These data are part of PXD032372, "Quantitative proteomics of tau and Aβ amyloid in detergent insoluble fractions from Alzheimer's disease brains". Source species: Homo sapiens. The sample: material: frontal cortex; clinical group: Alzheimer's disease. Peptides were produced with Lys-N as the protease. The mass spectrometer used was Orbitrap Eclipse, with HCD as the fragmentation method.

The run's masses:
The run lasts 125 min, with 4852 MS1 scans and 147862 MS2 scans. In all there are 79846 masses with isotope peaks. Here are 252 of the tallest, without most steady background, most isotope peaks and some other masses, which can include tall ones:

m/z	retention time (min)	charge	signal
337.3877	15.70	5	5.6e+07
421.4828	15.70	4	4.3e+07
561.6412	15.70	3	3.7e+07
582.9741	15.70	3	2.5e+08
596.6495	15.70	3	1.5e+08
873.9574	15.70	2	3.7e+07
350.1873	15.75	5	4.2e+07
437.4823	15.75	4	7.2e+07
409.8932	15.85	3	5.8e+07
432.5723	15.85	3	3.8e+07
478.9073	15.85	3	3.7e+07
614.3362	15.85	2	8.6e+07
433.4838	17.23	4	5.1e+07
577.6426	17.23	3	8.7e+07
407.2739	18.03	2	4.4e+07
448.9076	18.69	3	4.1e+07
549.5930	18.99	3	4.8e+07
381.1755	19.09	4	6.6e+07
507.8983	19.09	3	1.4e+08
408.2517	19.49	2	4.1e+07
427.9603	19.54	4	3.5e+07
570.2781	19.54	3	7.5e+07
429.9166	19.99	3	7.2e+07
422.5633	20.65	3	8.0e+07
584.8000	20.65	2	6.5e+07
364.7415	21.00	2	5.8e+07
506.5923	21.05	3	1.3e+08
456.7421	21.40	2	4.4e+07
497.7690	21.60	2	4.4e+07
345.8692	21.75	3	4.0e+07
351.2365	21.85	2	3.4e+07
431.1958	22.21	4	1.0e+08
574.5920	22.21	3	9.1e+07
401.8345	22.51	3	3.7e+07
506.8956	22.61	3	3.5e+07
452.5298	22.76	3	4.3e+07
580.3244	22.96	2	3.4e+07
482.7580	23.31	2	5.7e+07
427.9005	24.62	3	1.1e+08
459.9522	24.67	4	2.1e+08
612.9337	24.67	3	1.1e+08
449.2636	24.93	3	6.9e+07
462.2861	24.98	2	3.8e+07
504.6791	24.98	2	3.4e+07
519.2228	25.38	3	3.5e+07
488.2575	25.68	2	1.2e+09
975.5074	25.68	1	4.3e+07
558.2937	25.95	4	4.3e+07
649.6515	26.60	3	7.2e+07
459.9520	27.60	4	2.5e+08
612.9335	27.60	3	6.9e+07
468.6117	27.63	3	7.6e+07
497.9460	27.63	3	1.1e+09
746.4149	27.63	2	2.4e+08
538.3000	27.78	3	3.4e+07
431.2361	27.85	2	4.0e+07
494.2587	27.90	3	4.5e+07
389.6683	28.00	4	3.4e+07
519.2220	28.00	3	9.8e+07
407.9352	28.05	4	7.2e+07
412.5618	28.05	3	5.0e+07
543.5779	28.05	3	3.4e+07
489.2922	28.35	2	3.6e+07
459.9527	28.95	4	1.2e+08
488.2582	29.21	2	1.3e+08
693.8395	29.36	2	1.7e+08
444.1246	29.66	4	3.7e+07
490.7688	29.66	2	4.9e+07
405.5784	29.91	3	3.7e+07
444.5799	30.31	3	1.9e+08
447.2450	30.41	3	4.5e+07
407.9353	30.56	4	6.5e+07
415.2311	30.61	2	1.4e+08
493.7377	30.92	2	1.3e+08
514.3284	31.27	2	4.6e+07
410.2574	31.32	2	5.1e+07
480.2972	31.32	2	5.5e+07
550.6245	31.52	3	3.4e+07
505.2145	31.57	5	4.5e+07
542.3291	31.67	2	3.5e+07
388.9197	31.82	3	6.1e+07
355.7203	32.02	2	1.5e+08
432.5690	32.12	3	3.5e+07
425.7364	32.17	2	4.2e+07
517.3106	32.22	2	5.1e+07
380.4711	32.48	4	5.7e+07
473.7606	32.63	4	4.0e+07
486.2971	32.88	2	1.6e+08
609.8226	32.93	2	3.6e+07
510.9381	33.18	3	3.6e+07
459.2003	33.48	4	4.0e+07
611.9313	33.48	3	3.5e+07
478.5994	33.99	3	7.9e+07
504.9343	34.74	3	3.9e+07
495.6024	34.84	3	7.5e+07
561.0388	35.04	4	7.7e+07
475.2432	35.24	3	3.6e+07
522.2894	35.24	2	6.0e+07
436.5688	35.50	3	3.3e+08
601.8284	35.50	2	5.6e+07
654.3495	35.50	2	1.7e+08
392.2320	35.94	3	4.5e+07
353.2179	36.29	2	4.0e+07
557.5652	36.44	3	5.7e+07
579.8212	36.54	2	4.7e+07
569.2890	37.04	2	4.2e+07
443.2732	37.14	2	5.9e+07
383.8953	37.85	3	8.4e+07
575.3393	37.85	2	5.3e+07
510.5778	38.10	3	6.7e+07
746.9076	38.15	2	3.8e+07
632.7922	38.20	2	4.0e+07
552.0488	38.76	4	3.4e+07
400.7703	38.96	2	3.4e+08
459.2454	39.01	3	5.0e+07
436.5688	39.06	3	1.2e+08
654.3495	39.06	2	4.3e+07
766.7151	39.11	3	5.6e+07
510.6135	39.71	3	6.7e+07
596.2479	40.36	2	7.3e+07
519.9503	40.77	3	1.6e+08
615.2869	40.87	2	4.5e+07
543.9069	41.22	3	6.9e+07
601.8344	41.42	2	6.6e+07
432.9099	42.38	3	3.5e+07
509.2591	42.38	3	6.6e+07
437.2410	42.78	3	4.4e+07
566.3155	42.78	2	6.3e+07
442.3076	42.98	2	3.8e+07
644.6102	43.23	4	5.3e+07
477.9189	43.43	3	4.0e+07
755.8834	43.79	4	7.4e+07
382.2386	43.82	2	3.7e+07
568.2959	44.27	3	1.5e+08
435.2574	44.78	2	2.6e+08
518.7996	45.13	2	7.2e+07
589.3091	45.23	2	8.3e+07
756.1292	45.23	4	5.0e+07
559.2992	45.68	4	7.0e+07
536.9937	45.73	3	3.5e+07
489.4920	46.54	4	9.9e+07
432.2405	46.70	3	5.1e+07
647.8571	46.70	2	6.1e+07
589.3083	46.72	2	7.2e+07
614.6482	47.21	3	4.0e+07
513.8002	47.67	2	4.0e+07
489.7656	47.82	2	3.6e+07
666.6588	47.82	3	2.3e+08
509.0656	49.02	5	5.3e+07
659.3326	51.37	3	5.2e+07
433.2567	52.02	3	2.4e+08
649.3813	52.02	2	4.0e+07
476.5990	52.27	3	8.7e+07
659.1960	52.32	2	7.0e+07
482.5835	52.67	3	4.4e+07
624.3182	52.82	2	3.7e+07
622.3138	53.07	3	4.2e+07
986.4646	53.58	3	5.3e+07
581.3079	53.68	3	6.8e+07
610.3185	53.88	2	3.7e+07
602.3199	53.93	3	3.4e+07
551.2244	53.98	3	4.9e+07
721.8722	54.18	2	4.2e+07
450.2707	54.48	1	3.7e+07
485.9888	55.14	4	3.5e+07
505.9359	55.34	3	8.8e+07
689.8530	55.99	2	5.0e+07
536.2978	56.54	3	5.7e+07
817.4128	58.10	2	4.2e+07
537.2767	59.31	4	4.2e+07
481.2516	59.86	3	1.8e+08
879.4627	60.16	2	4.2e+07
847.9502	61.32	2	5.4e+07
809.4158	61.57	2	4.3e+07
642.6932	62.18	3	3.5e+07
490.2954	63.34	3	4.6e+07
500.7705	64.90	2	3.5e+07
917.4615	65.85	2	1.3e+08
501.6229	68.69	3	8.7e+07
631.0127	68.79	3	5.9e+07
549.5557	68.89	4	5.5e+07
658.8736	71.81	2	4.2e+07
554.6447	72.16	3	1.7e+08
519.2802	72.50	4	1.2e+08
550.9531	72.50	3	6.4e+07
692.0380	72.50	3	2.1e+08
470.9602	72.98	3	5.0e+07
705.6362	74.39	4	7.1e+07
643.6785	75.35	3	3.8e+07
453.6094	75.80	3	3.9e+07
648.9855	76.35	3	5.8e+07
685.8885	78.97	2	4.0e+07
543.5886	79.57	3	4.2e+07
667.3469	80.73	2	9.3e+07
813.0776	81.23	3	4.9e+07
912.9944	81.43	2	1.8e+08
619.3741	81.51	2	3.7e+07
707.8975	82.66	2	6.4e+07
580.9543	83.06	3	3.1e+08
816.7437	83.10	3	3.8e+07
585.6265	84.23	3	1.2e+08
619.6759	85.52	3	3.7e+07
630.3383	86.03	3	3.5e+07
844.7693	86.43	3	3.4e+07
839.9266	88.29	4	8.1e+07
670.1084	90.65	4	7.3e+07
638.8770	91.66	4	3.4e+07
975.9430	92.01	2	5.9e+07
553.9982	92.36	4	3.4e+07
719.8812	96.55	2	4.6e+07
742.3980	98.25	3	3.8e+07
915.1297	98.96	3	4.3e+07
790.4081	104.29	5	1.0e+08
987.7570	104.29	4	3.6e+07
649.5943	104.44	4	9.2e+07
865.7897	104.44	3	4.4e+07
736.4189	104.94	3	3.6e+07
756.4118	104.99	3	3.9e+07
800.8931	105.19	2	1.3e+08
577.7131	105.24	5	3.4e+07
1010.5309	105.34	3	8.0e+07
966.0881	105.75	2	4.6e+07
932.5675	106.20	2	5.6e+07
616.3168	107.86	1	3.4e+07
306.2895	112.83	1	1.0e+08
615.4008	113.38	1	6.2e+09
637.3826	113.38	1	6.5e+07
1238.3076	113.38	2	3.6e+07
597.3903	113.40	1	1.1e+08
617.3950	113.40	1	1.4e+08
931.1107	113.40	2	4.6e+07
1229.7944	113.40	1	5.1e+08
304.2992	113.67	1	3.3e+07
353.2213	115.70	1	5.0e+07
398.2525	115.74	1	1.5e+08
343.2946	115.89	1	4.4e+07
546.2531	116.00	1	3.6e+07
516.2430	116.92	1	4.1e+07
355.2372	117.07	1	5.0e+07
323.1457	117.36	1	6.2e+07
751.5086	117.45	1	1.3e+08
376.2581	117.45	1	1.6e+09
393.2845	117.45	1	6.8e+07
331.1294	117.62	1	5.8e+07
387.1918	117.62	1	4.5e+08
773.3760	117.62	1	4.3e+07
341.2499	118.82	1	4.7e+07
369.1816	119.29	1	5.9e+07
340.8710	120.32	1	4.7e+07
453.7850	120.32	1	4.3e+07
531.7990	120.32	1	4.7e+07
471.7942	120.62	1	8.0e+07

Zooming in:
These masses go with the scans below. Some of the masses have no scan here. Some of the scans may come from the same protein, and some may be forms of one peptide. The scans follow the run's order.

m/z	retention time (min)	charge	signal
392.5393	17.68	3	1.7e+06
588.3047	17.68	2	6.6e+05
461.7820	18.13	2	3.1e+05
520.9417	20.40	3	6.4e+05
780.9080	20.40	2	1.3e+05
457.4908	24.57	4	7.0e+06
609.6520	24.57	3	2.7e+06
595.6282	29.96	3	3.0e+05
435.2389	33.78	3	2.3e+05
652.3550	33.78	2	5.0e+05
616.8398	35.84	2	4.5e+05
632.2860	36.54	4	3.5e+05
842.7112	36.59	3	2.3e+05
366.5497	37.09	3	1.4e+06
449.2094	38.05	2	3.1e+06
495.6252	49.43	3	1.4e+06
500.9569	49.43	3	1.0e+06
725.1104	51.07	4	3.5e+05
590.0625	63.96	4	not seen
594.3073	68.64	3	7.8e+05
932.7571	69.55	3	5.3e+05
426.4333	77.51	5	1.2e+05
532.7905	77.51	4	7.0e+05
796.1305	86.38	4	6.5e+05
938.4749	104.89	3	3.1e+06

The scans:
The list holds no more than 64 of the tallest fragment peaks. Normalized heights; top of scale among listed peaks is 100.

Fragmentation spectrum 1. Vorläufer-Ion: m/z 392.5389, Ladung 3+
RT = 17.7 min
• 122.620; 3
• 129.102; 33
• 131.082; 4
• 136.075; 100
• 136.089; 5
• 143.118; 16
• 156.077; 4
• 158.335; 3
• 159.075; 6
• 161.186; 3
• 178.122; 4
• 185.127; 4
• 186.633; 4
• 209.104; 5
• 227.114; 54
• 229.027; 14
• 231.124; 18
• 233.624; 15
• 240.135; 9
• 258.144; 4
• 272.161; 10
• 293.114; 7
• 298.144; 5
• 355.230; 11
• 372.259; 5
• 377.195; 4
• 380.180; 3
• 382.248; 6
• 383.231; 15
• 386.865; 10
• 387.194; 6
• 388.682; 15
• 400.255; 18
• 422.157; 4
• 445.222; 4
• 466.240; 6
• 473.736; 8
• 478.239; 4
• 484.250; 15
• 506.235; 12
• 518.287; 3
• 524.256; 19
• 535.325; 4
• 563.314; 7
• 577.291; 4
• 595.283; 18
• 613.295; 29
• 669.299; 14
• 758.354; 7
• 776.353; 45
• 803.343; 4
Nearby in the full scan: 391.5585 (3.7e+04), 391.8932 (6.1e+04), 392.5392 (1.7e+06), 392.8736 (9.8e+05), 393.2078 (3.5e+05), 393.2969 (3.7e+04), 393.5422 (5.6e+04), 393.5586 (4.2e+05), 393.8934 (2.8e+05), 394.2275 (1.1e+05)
Assignments:
  131.08 int(TG-CO)
  136.08 imm(Y)
  159.08 int(TG)
  209.10 y2-H2O+
  227.11 y2+
  233.62 y4-H2O++
  240.14 int(EK-H2O)
  258.14 int(EK)
  272.16 int(TGI)
  293.11 int(YE)
  298.14 y5-H2O++
  372.26 a4+
  382.25 b4-H2O+
  383.23 b4-NH3+
  386.87 parent-NH3+++
  388.68 y6++
  400.26 b4+
  422.16 int(YEE)
  445.22 y7++
  466.24 y4-H2O+
  473.74 y8++
  484.25 y4+
  524.26 y9++
  535.33 a5+
  563.31 b5+
  595.28 y5-H2O+
  613.30 y5+
  758.35 y6-H2O+
  776.35 y6+
Best candidate: KTGIYEEKHA
Conf.: 99%

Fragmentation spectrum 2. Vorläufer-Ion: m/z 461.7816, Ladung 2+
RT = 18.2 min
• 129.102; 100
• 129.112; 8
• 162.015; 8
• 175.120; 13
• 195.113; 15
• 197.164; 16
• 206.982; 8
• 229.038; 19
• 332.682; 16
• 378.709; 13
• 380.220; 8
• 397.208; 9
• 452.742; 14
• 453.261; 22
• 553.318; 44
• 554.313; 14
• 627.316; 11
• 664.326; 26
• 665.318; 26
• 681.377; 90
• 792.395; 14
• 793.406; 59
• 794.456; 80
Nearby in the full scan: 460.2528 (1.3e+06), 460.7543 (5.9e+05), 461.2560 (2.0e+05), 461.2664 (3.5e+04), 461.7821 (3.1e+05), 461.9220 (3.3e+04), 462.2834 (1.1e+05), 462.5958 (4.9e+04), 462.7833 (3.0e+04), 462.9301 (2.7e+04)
Assignments:
  175.12 y1+
  332.68 y6-NH3++
  453.26 parent-NH3++
  553.32 y5+
  681.38 y6+
  794.46 y7+
Best candidate: KLQGAHLR
Conf.: 85%
Close rivals: KLQAHGIR (15%)
The evidence is split between these peptides.

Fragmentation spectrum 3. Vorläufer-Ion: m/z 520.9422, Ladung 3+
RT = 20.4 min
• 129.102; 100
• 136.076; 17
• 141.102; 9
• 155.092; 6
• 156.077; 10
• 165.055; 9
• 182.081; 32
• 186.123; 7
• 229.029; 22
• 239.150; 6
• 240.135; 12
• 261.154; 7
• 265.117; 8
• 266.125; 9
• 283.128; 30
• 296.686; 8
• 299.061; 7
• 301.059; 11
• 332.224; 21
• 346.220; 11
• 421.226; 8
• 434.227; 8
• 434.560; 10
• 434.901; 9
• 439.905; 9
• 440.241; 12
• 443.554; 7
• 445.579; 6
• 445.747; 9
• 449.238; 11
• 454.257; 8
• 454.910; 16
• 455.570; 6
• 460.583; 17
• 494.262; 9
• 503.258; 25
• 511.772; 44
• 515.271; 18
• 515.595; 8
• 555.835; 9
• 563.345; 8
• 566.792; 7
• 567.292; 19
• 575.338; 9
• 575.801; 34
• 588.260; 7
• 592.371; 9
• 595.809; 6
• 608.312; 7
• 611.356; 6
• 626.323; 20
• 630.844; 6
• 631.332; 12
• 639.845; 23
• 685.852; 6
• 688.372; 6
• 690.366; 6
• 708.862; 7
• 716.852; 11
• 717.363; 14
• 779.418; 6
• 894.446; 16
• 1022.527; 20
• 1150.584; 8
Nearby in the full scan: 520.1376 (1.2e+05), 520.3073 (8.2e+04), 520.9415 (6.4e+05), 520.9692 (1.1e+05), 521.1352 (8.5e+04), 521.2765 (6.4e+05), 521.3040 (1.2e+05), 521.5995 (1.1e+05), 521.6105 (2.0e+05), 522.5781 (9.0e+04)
Assignments:
  136.08 imm(Y)
  141.10 b3-H2O++
  182.08 y1+
  186.12 b2+
  265.12 y2-H2O+
  283.13 y2+
  296.69 b5++
  346.22 b6++
  445.75 b8-NH3++
  454.26 b8++
  503.26 b9-NH3++
  511.77 b9++
  515.27 parent-NH3+++
  566.79 b10-H2O++
  567.29 b10-NH3++
  575.34 b5-NH3+
  575.80 b10++
  592.37 b5+
  630.84 b11-H2O++
  631.33 b11-NH3++
  639.85 b11++
  690.37 b12++
  716.85 y12++
  1022.53 b9+
  1150.58 b10+
Best candidate: KGLRHVTDDQKTY
Conf.: 99%

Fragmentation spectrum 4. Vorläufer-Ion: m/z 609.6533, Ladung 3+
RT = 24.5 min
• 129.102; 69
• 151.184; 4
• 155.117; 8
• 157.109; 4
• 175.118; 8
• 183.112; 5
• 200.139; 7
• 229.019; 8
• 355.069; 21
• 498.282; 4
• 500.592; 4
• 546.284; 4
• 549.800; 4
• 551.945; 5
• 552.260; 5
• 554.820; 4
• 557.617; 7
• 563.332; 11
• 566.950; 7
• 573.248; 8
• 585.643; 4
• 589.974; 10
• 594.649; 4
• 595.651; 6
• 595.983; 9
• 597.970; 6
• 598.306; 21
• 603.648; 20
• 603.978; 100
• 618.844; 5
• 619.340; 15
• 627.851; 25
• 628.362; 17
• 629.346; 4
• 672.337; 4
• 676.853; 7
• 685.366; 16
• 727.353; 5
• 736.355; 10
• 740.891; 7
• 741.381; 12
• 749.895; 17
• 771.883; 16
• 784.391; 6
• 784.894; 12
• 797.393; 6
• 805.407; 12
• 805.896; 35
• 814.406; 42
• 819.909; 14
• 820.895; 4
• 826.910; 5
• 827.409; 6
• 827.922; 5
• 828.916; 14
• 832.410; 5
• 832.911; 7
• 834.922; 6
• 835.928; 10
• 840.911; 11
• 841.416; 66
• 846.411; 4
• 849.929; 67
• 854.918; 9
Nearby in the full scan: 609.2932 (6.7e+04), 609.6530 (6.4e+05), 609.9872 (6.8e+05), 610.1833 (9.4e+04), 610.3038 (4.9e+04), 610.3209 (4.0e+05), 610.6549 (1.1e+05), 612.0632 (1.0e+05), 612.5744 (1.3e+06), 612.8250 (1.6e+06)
Assignments:
  157.11 y1-H2O+
  175.12 y1+
  183.11 b2-NH3+
  200.14 b2+
  498.28 y8-NH3++
  554.82 y9-NH3++
  563.33 y9++
  566.95 y14+++
  573.25 b5+
  603.65 parent-H2O+++
  603.98 parent-NH3+++
  618.84 y10-H2O++
  619.34 y10-NH3++
  627.85 y10++
  629.35 y5+
  676.85 y11-NH3++
  685.37 y11++
  740.89 y12-H2O++
  741.38 y12-NH3++
  749.90 y12++
  805.41 y13-H2O++
  805.90 y13-NH3++
  814.41 y13++
  826.91 b14++
  827.41 b14++ isotope
  840.91 y14-H2O++
  841.42 y14-NH3++
  849.93 y14++
Best candidate: KAEEDEILNRSPRNR
Conf.: 99%

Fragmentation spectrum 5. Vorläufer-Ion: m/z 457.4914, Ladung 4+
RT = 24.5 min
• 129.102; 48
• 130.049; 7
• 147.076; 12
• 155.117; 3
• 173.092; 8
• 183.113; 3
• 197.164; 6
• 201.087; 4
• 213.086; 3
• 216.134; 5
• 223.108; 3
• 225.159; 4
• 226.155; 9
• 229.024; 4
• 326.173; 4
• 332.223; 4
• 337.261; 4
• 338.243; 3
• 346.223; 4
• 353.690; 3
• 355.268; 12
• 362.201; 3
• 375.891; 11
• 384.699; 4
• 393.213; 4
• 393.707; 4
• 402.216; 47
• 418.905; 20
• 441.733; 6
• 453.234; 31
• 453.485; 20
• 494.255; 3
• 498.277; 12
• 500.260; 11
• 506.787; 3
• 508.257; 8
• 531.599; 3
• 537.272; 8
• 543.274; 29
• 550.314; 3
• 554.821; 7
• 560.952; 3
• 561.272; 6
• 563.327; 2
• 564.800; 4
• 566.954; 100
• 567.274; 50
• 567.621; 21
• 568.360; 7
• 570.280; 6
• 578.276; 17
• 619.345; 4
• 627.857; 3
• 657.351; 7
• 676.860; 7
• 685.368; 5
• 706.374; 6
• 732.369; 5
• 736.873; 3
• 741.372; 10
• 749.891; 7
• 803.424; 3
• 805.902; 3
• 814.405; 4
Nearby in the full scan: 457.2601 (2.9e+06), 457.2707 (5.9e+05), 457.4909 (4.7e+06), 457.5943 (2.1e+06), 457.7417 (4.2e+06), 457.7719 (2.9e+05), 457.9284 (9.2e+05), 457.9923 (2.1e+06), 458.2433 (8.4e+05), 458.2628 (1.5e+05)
The same neutral mass as scan 4, in a different charge state and at about the same time. Shared peaks include scan 4's y9++, y10++, y11++, y12++, y13++ and y14+++.
Assignments:
  173.09 int(AE-CO)
  183.11 b2-NH3+
  201.09 int(AE)
  375.89 y9+++
  418.91 y10+++
  441.73 y7-NH3++
  453.23 parent-NH3++++
  453.49 parent-NH3++++ isotope
  498.28 y8-NH3++
  500.26 y12+++
  506.79 y8++
  543.27 y13+++
  554.82 y9-NH3++
  563.33 y9++
  566.95 y14+++
  619.35 y10-NH3++
  627.86 y10++
  676.86 y11-NH3++
  685.37 y11++
  741.37 y12-NH3++
  749.89 y12++
  805.90 y13-NH3++
  814.41 y13++
Best candidate: KAEEDEILNRSPRNR
Conf.: 99%
Likely also present: KLIPDPKSESKQ/3 at m/z 457.26, with y1+ 147.08, b3+ 355.27, y3+ 362.20, y5+ 578.28, y6+ 706.37, y7+ 803.42

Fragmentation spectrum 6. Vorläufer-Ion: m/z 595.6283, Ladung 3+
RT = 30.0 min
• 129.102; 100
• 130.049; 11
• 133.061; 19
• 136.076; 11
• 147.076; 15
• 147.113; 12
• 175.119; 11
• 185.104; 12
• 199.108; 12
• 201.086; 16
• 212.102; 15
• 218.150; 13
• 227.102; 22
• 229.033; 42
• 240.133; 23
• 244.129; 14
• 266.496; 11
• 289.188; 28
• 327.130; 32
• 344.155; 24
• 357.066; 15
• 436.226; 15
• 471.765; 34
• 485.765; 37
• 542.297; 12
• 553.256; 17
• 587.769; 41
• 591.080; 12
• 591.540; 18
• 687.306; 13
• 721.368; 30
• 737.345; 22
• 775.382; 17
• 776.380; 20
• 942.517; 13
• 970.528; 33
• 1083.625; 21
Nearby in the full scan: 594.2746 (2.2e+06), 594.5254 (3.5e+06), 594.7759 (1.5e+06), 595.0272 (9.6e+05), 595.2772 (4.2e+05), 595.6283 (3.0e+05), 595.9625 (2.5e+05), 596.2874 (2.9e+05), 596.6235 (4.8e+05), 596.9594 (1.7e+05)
Assignments:
  133.06 y1+
  240.13 b2-NH3+
  327.13 y3-NH3+
  344.16 y3+
  436.23 b7++
  485.77 b8++
  721.37 b12++
  970.53 b8+
  1083.63 b9+
Best candidate: KQIRC[+57.0215]NAVINEDPNN
Conf.: 90%

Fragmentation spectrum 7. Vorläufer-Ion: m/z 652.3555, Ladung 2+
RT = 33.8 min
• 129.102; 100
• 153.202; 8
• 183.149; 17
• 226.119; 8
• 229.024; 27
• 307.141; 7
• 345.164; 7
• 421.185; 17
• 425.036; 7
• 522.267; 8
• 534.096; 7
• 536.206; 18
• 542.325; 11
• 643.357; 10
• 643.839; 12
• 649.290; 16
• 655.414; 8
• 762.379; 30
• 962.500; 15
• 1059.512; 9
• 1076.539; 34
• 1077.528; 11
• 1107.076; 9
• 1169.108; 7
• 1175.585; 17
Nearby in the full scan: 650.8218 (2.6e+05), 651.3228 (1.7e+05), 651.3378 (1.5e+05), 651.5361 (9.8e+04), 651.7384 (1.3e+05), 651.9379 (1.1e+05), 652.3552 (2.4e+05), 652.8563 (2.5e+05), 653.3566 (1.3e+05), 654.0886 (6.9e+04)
Assignments:
  129.10 y1-H2O+
  307.14 y2+
  421.19 y3+
  536.21 y4+
  542.33 b5+
  643.36 parent-H2O++
  643.84 parent-NH3++
  649.29 y5+
  655.41 b6+
  762.38 y6+
  962.50 y8+
  1059.51 y9-NH3+
  1076.54 y9+
Best candidate: KVNSIIIDNC[+57.0215]K
Conf.: 99%

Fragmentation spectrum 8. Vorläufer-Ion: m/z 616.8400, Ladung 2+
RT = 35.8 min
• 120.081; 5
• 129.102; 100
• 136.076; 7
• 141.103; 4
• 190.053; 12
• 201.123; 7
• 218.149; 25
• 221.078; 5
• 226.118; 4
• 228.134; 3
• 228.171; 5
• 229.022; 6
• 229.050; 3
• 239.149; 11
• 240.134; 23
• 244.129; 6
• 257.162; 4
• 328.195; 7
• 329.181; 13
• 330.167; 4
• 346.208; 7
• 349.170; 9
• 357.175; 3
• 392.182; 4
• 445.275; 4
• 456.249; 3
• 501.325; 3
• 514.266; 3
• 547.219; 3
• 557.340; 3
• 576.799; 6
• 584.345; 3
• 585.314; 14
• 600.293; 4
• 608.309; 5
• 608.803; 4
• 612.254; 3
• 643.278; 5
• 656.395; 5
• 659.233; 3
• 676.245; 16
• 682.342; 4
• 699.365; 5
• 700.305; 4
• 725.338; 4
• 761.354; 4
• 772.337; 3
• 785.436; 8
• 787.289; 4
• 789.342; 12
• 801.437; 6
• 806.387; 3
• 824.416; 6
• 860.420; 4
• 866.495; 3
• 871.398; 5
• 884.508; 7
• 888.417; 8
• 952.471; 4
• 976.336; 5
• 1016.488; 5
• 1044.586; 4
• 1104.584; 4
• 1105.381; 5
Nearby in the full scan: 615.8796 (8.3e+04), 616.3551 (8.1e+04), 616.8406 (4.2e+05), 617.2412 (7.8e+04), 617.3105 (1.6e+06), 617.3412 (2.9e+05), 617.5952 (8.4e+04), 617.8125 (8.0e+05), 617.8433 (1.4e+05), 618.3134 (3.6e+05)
Assignments:
  221.08 y2+
  330.17 y6-NH3++
  349.17 y3+
  557.34 b5+
  656.40 b6+
  785.44 b7+
  866.50 b8-H2O+
  884.51 b8+
  1104.58 y10+
Best candidate: KSELVVEVKSD
Conf.: 90%

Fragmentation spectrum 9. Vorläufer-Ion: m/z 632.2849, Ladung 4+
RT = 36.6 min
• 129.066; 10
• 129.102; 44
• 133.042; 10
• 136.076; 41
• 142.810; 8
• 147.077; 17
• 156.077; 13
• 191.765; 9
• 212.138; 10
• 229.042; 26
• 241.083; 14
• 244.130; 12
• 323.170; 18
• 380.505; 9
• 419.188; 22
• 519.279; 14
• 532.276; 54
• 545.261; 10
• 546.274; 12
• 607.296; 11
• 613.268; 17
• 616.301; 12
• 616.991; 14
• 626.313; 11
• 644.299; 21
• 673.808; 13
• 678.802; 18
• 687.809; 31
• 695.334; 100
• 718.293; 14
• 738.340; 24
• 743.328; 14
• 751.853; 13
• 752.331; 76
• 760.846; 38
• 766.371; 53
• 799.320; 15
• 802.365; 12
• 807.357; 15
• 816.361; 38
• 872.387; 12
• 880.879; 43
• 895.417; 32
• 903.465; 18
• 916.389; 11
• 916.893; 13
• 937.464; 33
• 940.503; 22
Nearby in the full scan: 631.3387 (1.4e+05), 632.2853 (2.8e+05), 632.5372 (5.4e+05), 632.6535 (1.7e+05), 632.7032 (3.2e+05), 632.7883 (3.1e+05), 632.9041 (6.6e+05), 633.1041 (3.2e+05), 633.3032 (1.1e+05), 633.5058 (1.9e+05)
Assignments:
  136.08 imm(Y)
  212.14 b2-H2O+
  244.13 b4++
  419.19 y3+
  532.28 y4+
  616.30 b5+
  644.30 b11++
  678.80 b12-H2O++
  687.81 b12++
  695.33 y5+
  743.33 b13-H2O++
  752.33 b13++
  766.37 y6+
  802.37 b7+
  807.36 b14-H2O++
  816.36 b14++
  880.88 b15++
  895.42 y7+
  916.39 b16++
  916.89 b16++ isotope
Best candidate: KTQEEGEERAESEQEAYLRED
Conf.: 99%

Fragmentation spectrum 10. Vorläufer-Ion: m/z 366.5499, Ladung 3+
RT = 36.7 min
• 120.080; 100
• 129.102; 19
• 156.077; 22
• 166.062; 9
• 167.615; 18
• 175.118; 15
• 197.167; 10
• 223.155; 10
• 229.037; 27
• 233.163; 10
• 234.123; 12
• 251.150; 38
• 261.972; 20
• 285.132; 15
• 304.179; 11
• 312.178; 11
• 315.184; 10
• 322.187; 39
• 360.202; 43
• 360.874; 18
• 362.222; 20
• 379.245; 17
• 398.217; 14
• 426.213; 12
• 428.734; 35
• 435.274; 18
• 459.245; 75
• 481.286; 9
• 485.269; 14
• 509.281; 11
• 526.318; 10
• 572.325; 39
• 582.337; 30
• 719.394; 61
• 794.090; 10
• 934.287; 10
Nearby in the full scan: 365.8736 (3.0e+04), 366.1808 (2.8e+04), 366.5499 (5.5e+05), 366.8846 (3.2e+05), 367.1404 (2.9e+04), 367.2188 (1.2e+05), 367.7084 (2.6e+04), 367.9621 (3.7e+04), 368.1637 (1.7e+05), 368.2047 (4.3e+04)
Assignments:
  120.08 imm(F)
  156.08 y1+
  223.16 int(LH-CO)
  251.15 int(LH)
  285.13 int(HF)
  312.18 y2+
  360.20 y5++
  360.87 parent-NH3+++
  362.22 b3-NH3+
  379.25 b3+
  398.22 int(LHF)
  428.73 y6++
  459.25 y3+
  485.27 y7++
  509.28 b4-NH3+
  526.32 b4+
  572.33 y4+
  719.39 y5+
Best candidate: KLHFIFRH
Conf.: 99%

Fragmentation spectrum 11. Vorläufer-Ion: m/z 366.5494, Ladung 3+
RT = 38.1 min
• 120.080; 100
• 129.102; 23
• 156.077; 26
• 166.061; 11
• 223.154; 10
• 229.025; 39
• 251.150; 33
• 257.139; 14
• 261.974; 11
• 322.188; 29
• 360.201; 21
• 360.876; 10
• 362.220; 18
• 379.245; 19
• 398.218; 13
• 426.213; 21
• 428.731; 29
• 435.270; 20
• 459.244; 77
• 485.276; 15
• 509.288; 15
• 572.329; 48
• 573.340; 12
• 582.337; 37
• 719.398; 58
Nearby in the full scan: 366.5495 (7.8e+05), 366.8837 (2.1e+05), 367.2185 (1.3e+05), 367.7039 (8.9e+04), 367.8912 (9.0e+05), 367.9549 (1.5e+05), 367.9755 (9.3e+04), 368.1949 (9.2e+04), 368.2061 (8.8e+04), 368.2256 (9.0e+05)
Same precursor as scan 10. Shared peaks include scan 10's b3+, y1+, y3+, y4+, y5+, y5++, y6++ and y7++.
Assignments:
  120.08 imm(F)
  156.08 y1+
  223.15 int(LH-CO)
  251.15 int(LH)
  360.20 y5++
  360.88 parent-NH3+++
  362.22 b3-NH3+
  379.25 b3+
  398.22 int(LHF)
  428.73 y6++
  459.24 y3+
  485.28 y7++
  509.29 b4-NH3+
  572.33 y4+
  719.40 y5+
Best candidate: KLHFIFRH
Conf.: 99%

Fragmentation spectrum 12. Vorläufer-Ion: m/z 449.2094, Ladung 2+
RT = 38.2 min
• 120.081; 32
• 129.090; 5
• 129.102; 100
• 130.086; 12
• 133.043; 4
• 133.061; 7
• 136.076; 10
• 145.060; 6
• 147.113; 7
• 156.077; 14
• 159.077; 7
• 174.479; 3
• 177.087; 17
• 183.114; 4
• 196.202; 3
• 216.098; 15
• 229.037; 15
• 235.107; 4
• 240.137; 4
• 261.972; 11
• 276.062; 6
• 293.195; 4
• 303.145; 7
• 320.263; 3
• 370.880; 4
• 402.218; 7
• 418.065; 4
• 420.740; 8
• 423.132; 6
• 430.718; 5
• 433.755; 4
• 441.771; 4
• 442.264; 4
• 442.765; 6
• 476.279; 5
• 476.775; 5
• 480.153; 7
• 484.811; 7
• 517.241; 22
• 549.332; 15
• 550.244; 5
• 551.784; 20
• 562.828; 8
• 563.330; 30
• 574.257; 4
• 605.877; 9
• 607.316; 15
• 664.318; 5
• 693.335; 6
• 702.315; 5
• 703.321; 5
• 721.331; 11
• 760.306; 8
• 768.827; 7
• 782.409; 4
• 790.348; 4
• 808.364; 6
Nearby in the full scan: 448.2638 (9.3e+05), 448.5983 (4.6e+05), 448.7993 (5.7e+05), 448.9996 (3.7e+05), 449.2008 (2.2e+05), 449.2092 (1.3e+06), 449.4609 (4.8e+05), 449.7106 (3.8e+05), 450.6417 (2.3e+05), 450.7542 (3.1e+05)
Assignments:
  120.08 imm(F)
  133.04 imm(C(cam))
  159.08 y2-H2O+
  177.09 y2+
  216.10 y3-H2O+
  402.22 b3+
  423.13 int(C[+57.0215]DF)
  480.15 int(C[+57.0215]DFG)
  517.24 b4+
  664.32 b5+
  693.34 a6+
  703.32 b6-H2O+
  721.33 b6+
  790.35 b7-H2O+
  808.36 b7+
Best candidate: KLC[+57.0215]DFGSA
Conf.: 98%

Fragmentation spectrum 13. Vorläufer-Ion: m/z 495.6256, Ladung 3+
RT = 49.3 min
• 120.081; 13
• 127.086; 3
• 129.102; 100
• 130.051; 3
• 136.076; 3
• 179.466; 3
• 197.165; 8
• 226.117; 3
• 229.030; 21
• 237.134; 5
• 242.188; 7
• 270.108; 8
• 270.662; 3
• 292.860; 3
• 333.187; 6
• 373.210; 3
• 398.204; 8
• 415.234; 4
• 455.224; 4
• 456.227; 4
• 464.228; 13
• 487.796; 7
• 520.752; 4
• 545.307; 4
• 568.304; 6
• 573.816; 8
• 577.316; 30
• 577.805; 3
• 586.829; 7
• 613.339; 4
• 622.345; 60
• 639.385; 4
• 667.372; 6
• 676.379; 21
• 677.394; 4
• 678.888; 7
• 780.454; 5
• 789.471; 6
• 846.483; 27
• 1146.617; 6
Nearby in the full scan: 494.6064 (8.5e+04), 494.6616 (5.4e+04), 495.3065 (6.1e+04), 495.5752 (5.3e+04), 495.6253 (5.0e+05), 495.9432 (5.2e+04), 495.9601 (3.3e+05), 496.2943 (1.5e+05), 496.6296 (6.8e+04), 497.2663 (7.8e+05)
Assignments:
  242.19 b2+
  270.11 int(PGD)
  333.19 y3+
  398.20 int(PGDK)
  415.23 y8-NH3++
  455.22 int(PGDKG)
  464.23 y4+
  487.80 y9++
  545.31 y10++
  568.30 int(PGDKGL)
  573.82 y11++
  577.32 y5+
  613.34 y12-H2O++
  622.35 y12++
  639.39 b6+
  676.38 y6+
  678.89 y13++
  789.47 y7+
  846.48 y8+
  1146.62 y11+
Best candidate: KLPGDKGLVLMSRA
Conf.: 99%

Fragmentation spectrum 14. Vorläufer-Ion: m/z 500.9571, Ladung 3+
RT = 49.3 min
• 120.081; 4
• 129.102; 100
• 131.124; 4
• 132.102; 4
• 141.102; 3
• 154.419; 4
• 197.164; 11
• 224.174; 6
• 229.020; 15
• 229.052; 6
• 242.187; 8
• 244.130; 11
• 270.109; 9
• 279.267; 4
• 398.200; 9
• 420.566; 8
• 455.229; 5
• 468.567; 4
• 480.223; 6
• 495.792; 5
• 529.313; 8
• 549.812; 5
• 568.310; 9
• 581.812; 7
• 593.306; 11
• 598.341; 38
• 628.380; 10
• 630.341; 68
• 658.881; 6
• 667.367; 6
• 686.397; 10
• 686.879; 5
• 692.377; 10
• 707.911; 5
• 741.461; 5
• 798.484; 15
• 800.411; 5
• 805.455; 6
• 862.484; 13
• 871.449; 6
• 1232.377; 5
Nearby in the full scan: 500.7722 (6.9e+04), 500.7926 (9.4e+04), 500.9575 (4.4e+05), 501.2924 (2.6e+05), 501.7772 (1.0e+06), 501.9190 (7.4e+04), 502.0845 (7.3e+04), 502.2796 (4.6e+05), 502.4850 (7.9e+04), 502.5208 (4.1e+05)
Against scan 13, the neutral mass is about 15.99 Da heavier. The peaks in common include that scan's b2+. Moved by the same mass: scan 13's y4+ to 480.22, y5+ to 593.31, y6+ to 692.38, y7+ to 805.46, y8+ to 862.48.
Assignments:
  224.17 b2-H2O+
  242.19 b2+
  270.11 int(PGD)
  398.20 int(PGDK)
  420.57 y12+++
  480.22 y4+
  495.79 y9++
  549.81 y11-CH4SO++
  568.31 int(PGDKGL)
  581.81 y11++
  593.31 y5+
  598.34 y12-CH4SO++
  628.38 y6-CH4SO+
  630.34 y12++
  686.88 y13++
  692.38 y6+
  741.46 y7-CH4SO+
  798.48 y8-CH4SO+
  805.46 y7+
  862.48 y8+
Best candidate: KLPGDKGLVLM[+15.9949]SRA
Conf.: 99%

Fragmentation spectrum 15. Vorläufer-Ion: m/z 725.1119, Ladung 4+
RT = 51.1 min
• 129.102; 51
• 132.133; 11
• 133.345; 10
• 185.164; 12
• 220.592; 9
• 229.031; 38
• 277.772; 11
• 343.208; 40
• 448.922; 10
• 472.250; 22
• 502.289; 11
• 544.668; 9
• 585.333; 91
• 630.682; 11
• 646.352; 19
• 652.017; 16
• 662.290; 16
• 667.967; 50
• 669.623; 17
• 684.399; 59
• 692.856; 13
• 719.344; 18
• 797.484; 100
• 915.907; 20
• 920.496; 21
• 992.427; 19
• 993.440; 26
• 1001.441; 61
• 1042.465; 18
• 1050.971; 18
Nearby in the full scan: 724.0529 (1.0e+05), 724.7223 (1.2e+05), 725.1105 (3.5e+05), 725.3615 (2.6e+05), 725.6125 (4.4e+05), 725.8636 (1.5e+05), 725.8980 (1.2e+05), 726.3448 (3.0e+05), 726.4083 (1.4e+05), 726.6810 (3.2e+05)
Assignments:
  343.21 y3+
  472.25 y4+
  585.33 y5+
  667.97 b18+++
  684.40 y6+
  797.48 y7+
  915.91 b16++
  992.43 b18-H2O++
  1001.44 b18++
  1042.47 b19-NH3++
  1050.97 b19++
Best candidate: KQNPSTREAEEETTNDNGVLVLEPAR
Conf.: 90%

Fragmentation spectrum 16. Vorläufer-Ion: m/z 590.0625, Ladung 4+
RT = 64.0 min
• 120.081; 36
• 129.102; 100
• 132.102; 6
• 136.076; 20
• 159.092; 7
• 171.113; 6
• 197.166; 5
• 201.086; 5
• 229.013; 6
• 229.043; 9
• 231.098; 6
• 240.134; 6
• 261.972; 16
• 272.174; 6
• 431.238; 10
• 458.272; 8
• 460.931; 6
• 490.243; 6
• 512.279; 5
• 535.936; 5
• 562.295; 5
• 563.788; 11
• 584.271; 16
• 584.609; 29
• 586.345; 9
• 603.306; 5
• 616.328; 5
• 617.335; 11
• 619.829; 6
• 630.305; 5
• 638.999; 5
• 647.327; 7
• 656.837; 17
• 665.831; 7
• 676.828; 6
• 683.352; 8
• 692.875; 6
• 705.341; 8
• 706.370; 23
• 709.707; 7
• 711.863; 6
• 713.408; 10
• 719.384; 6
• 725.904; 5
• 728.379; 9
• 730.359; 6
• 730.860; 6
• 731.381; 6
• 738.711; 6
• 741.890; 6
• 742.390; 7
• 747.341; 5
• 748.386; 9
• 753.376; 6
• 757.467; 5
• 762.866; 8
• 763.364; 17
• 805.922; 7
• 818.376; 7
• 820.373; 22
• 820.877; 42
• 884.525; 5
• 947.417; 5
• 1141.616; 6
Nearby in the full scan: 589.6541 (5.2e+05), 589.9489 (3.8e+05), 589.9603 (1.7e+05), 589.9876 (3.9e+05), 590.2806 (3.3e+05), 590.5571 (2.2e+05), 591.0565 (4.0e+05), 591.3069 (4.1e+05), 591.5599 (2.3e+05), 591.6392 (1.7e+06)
Assignments:
  136.08 imm(Y)
  159.09 imm(W)
  272.17 y2+
  563.79 b9++
  586.35 y4+
  603.31 b10-H2O++
  616.33 y10++
  639.00 y16+++
  647.33 b11-NH3++
  728.38 b18+++
  730.86 y12++
  884.53 y7+
Best candidate: KWKPPM[+15.9949]IDNPSYQGIWKPR
Conf.: 90%

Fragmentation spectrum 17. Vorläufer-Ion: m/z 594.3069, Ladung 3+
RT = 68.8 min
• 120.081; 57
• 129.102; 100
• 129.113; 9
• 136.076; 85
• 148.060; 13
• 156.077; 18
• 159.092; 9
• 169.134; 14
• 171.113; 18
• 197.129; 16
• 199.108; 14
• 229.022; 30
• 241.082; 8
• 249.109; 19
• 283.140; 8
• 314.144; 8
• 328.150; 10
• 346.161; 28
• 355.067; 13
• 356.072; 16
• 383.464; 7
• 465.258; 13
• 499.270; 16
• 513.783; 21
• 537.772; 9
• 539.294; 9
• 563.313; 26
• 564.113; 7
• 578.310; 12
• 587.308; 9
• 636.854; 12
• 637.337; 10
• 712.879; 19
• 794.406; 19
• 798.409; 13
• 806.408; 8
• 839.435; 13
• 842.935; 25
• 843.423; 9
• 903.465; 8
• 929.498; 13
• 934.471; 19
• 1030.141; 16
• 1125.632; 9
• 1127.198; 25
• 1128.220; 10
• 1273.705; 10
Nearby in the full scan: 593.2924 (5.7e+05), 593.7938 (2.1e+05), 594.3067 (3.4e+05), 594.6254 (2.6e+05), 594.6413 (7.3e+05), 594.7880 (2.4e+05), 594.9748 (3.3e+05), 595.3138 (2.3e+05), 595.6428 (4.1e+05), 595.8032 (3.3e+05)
Assignments:
  120.08 imm(F)
  129.11 imm(R)
  136.08 imm(Y)
  148.06 y1+
  249.11 y2+
  328.15 b3-NH3+
  346.16 y3+
  465.26 b8++
  513.78 b9++
  563.31 b10++
  636.85 b11++
  929.50 b8+
  1125.63 b10+
Best candidate: KESREVTVPVFYPTE
Conf.: 99%

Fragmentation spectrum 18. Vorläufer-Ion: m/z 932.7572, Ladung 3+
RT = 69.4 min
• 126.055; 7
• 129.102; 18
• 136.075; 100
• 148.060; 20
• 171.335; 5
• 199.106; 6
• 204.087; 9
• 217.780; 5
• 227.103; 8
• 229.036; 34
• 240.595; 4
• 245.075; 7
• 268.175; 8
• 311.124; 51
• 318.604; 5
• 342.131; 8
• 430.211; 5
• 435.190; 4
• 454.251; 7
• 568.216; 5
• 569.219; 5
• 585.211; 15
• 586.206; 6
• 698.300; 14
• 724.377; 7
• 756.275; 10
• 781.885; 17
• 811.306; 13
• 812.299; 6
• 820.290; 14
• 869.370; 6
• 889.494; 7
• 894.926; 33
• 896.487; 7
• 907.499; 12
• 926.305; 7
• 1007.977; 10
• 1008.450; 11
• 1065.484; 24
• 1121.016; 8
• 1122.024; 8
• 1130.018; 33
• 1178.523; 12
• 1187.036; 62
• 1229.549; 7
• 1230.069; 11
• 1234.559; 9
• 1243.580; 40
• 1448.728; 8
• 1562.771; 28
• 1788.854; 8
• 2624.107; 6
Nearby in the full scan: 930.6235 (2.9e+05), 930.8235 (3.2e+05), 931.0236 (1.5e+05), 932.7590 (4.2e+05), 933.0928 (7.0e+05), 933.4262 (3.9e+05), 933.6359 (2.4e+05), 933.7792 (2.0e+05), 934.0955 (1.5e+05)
Assignments:
  136.08 imm(Y)
  148.06 y1+
  199.11 int(PT)
  227.10 int(PE)
  245.08 int(ED)
  268.18 b2-NH3+
  311.12 y2+
  342.13 int(EDP)
  454.25 b8++
  585.21 int(PEDEN)
  698.30 int(PEDENL)
  724.38 b12++
  781.89 b13++
  889.49 b8-H2O+
  894.93 b15++
  907.50 b8+
  1007.98 b17++
  1065.48 b18++
  1121.02 b19-H2O++
  1130.02 b19++
  1178.52 b20-NH3++
  1187.04 b20++
  1234.56 b21-H2O++
  1243.58 b21++
  1562.77 b13+
  1788.85 b15+
Best candidate: KRPPEPTTPWQEDPEPEDENLYE
Conf.: 90%

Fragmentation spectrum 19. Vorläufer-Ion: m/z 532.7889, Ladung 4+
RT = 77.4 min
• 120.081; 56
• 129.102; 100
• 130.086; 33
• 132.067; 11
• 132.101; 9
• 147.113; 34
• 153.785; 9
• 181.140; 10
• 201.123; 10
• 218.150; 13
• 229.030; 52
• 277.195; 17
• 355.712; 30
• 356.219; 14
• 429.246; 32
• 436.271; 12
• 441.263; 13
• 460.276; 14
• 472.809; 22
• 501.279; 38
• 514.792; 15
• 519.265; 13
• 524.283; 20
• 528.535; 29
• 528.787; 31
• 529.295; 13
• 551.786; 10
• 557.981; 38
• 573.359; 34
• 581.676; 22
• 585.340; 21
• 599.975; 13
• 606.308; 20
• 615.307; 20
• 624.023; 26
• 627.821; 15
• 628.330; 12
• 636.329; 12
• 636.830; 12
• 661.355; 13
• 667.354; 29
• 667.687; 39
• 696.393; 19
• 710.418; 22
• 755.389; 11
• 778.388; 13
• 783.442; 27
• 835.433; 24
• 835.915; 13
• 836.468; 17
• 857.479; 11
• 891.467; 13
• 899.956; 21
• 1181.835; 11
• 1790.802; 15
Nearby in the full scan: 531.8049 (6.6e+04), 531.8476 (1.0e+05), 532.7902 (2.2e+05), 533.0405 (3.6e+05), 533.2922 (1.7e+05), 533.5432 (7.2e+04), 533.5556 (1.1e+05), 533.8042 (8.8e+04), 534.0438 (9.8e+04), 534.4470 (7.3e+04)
Assignments:
  120.08 imm(F)
  129.10 y1-H2O+
  130.09 y1-NH3+
  147.11 y1+
  201.12 y2-NH3+
  218.15 y2+
  355.71 y6++
  356.22 int(LEI)
  429.25 y7++
  441.26 b8-H2O++
  460.28 y4+
  514.79 b9++
  519.27 b13+++
  528.54 parent-NH3++++
  528.79 parent-NH3++++ isotope
  573.36 y5+
  599.98 b15+++
  606.31 y10-H2O++
  615.31 y10++
  627.82 b11-NH3++
  636.33 b11++
  636.83 b11++ isotope
  661.36 b17+++
  667.35 y17+++
  667.69 y17+++ isotope
  696.39 b6-NH3+
  710.42 y6+
  778.39 b13++
  783.44 b7-NH3+
  857.48 y7+
Best candidate: KSRLLDSVEQDFHLEIAK
Conf.: 99%

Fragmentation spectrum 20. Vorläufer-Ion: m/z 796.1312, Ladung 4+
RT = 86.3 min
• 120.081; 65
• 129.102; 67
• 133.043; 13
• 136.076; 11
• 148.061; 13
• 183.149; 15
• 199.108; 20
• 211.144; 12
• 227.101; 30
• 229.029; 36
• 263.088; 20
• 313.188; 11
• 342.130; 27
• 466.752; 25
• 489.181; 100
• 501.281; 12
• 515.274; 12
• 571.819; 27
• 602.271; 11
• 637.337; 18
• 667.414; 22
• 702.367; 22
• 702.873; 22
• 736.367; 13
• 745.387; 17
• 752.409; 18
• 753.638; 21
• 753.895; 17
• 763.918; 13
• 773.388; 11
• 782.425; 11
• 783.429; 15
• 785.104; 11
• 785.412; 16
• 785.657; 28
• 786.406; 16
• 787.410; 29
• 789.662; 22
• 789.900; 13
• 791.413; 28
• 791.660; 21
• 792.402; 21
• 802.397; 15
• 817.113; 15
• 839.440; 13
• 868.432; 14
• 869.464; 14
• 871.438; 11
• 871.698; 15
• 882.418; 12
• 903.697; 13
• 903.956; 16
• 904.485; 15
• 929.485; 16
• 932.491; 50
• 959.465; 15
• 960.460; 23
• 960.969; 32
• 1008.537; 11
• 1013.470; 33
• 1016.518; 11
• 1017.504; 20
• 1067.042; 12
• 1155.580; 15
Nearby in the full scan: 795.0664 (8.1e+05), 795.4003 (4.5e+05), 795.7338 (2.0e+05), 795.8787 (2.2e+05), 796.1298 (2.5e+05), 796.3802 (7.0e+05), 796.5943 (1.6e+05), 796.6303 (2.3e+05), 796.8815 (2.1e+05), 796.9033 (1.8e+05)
Assignments:
  120.08 imm(F)
  133.04 imm(C(cam))
  136.08 imm(Y)
  148.06 y1+
  263.09 y2+
  313.19 int(PSK)
  342.13 int(PED)
  466.75 b8++
  489.18 y4+
  515.27 b9++
  571.82 b10++
  602.27 y5+
  637.34 b11++
  667.41 int(PSKIQL)
  736.37 b13-H2O++
  745.39 b13++
  802.40 b14++
  882.42 b15++
  932.49 b8+
  1013.47 b17++
  1155.58 y10+
Best candidate: KYREANGLPIMESNC[+57.0215]FDPSKIQLPEDE picked at isotope +1
Conf.: 90%

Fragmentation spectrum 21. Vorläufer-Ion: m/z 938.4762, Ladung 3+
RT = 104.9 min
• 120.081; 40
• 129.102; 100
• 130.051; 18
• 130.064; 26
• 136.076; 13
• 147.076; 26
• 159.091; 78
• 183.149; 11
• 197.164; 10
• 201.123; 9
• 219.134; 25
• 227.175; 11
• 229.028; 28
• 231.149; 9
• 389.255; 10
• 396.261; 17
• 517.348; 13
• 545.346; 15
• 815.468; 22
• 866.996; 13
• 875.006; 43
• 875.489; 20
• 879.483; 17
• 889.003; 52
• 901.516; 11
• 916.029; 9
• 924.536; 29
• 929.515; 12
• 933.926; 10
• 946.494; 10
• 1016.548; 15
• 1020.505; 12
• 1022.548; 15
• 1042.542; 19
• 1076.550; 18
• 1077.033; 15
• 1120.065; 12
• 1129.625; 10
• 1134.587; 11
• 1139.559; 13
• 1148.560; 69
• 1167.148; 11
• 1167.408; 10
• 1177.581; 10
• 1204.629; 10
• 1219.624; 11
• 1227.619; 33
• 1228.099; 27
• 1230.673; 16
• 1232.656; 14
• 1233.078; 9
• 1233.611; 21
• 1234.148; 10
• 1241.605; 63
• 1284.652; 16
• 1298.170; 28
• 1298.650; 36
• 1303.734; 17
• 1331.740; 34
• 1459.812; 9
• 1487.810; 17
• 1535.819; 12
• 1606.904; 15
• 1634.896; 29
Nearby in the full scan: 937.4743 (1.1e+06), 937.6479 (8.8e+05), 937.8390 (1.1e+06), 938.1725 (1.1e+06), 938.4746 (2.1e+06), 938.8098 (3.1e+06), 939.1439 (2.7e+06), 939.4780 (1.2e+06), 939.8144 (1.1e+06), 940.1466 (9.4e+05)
Assignments:
  120.08 imm(F)
  136.08 imm(Y)
  159.09 imm(W)
  201.12 y2-H2O+
  219.13 y2+
  396.26 b4+
  879.48 b9+
  1042.54 b10+
  1076.55 b20++
  1120.07 b21++
  1139.56 b22-H2O++
  1148.56 b22++
  1204.63 y11+
  1233.08 b23-NH3++
  1241.61 b23++
  1298.17 b24++
  1298.65 y24-H2O++
Best candidate: KAPVPTGEVYFADSFDRGTLSGWILS
Conf.: 90%

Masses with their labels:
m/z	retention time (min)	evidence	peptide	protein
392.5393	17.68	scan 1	KTGIYEEKHA	CANX
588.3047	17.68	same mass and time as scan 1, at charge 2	KTGIYEEKHA	CANX
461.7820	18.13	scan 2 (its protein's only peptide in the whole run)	KLQGAHLR	SLC6A7 (rests on one peptide)
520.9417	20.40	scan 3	KGLRHVTDDQKTY	CAP2
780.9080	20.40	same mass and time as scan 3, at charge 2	KGLRHVTDDQKTY	CAP2
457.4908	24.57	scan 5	KAEEDEILNRSPRNR	CANX
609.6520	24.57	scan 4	KAEEDEILNRSPRNR	CANX
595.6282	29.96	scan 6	KQIRC[+57.0215]NAVINEDPNN	KIF1A
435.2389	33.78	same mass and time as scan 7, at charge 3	KVNSIIIDNC[+57.0215]K	CAP2
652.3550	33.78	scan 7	KVNSIIIDNC[+57.0215]K	CAP2
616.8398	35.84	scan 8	KSELVVEVKSD	MCAM
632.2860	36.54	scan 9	KTQEEGEERAESEQEAYLRED	DIABLO
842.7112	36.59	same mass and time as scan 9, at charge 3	KTQEEGEERAESEQEAYLRED	DIABLO
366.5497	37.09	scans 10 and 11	KLHFIFRH	CANX (or a close relative)
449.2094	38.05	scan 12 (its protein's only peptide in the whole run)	KLC[+57.0215]DFGSA	GAK (or a close relative) (rests on one peptide)
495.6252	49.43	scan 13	KLPGDKGLVLMSRA	CANX
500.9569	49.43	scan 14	KLPGDKGLVLM[+15.9949]SRA	CANX
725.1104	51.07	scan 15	KQNPSTREAEEETTNDNGVLVLEPAR	MCAM
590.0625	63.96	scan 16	KWKPPM[+15.9949]IDNPSYQGIWKPR	CANX
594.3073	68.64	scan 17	KESREVTVPVFYPTE	MCAM
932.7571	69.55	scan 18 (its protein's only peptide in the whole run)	KRPPEPTTPWQEDPEPEDENLYE	NDUFB11 (rests on one peptide)
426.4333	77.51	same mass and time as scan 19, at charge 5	KSRLLDSVEQDFHLEIAK	TWF2
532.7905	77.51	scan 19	KSRLLDSVEQDFHLEIAK	TWF2
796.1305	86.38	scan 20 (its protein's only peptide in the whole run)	KYREANGLPIMESNC[+57.0215]FDPSKIQLPEDE picked at isotope +1	NDUFB11 (rests on one peptide)
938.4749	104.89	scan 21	KAPVPTGEVYFADSFDRGTLSGWILS	CANX

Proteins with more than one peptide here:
- Scans 1, 4, 5, 10, 11, 13, 14, 16 and 21: 6 peptides of Calnexin (CANX, P27824). These scans cover residues 61-86, 113-126, 199-206, 210-219, 382-400 and 573-587 of its 592 residues. 1 of the peptides could also come from a close relative.
- Scans 3 and 7: 2 peptides of Adenylyl cyclase-associated protein 2 (CAP2, P40123). These scans cover residues 275-287 and 369-379 of its 477 residues.
- Scans 8, 15 and 17: 3 peptides of Cell surface glycoprotein MUC18 (MCAM, P43121). These scans cover residues 236-250, 286-311 and 605-615 of its 646 residues.
- Scans 18 and 20: 2 peptides of NADH dehydrogenase [ubiquinone] 1 beta subcomplex subunit 11, mitochondrial (NDUFB11, Q9NX14). These scans cover residues 46-68 and 127-153 of its 153 residues.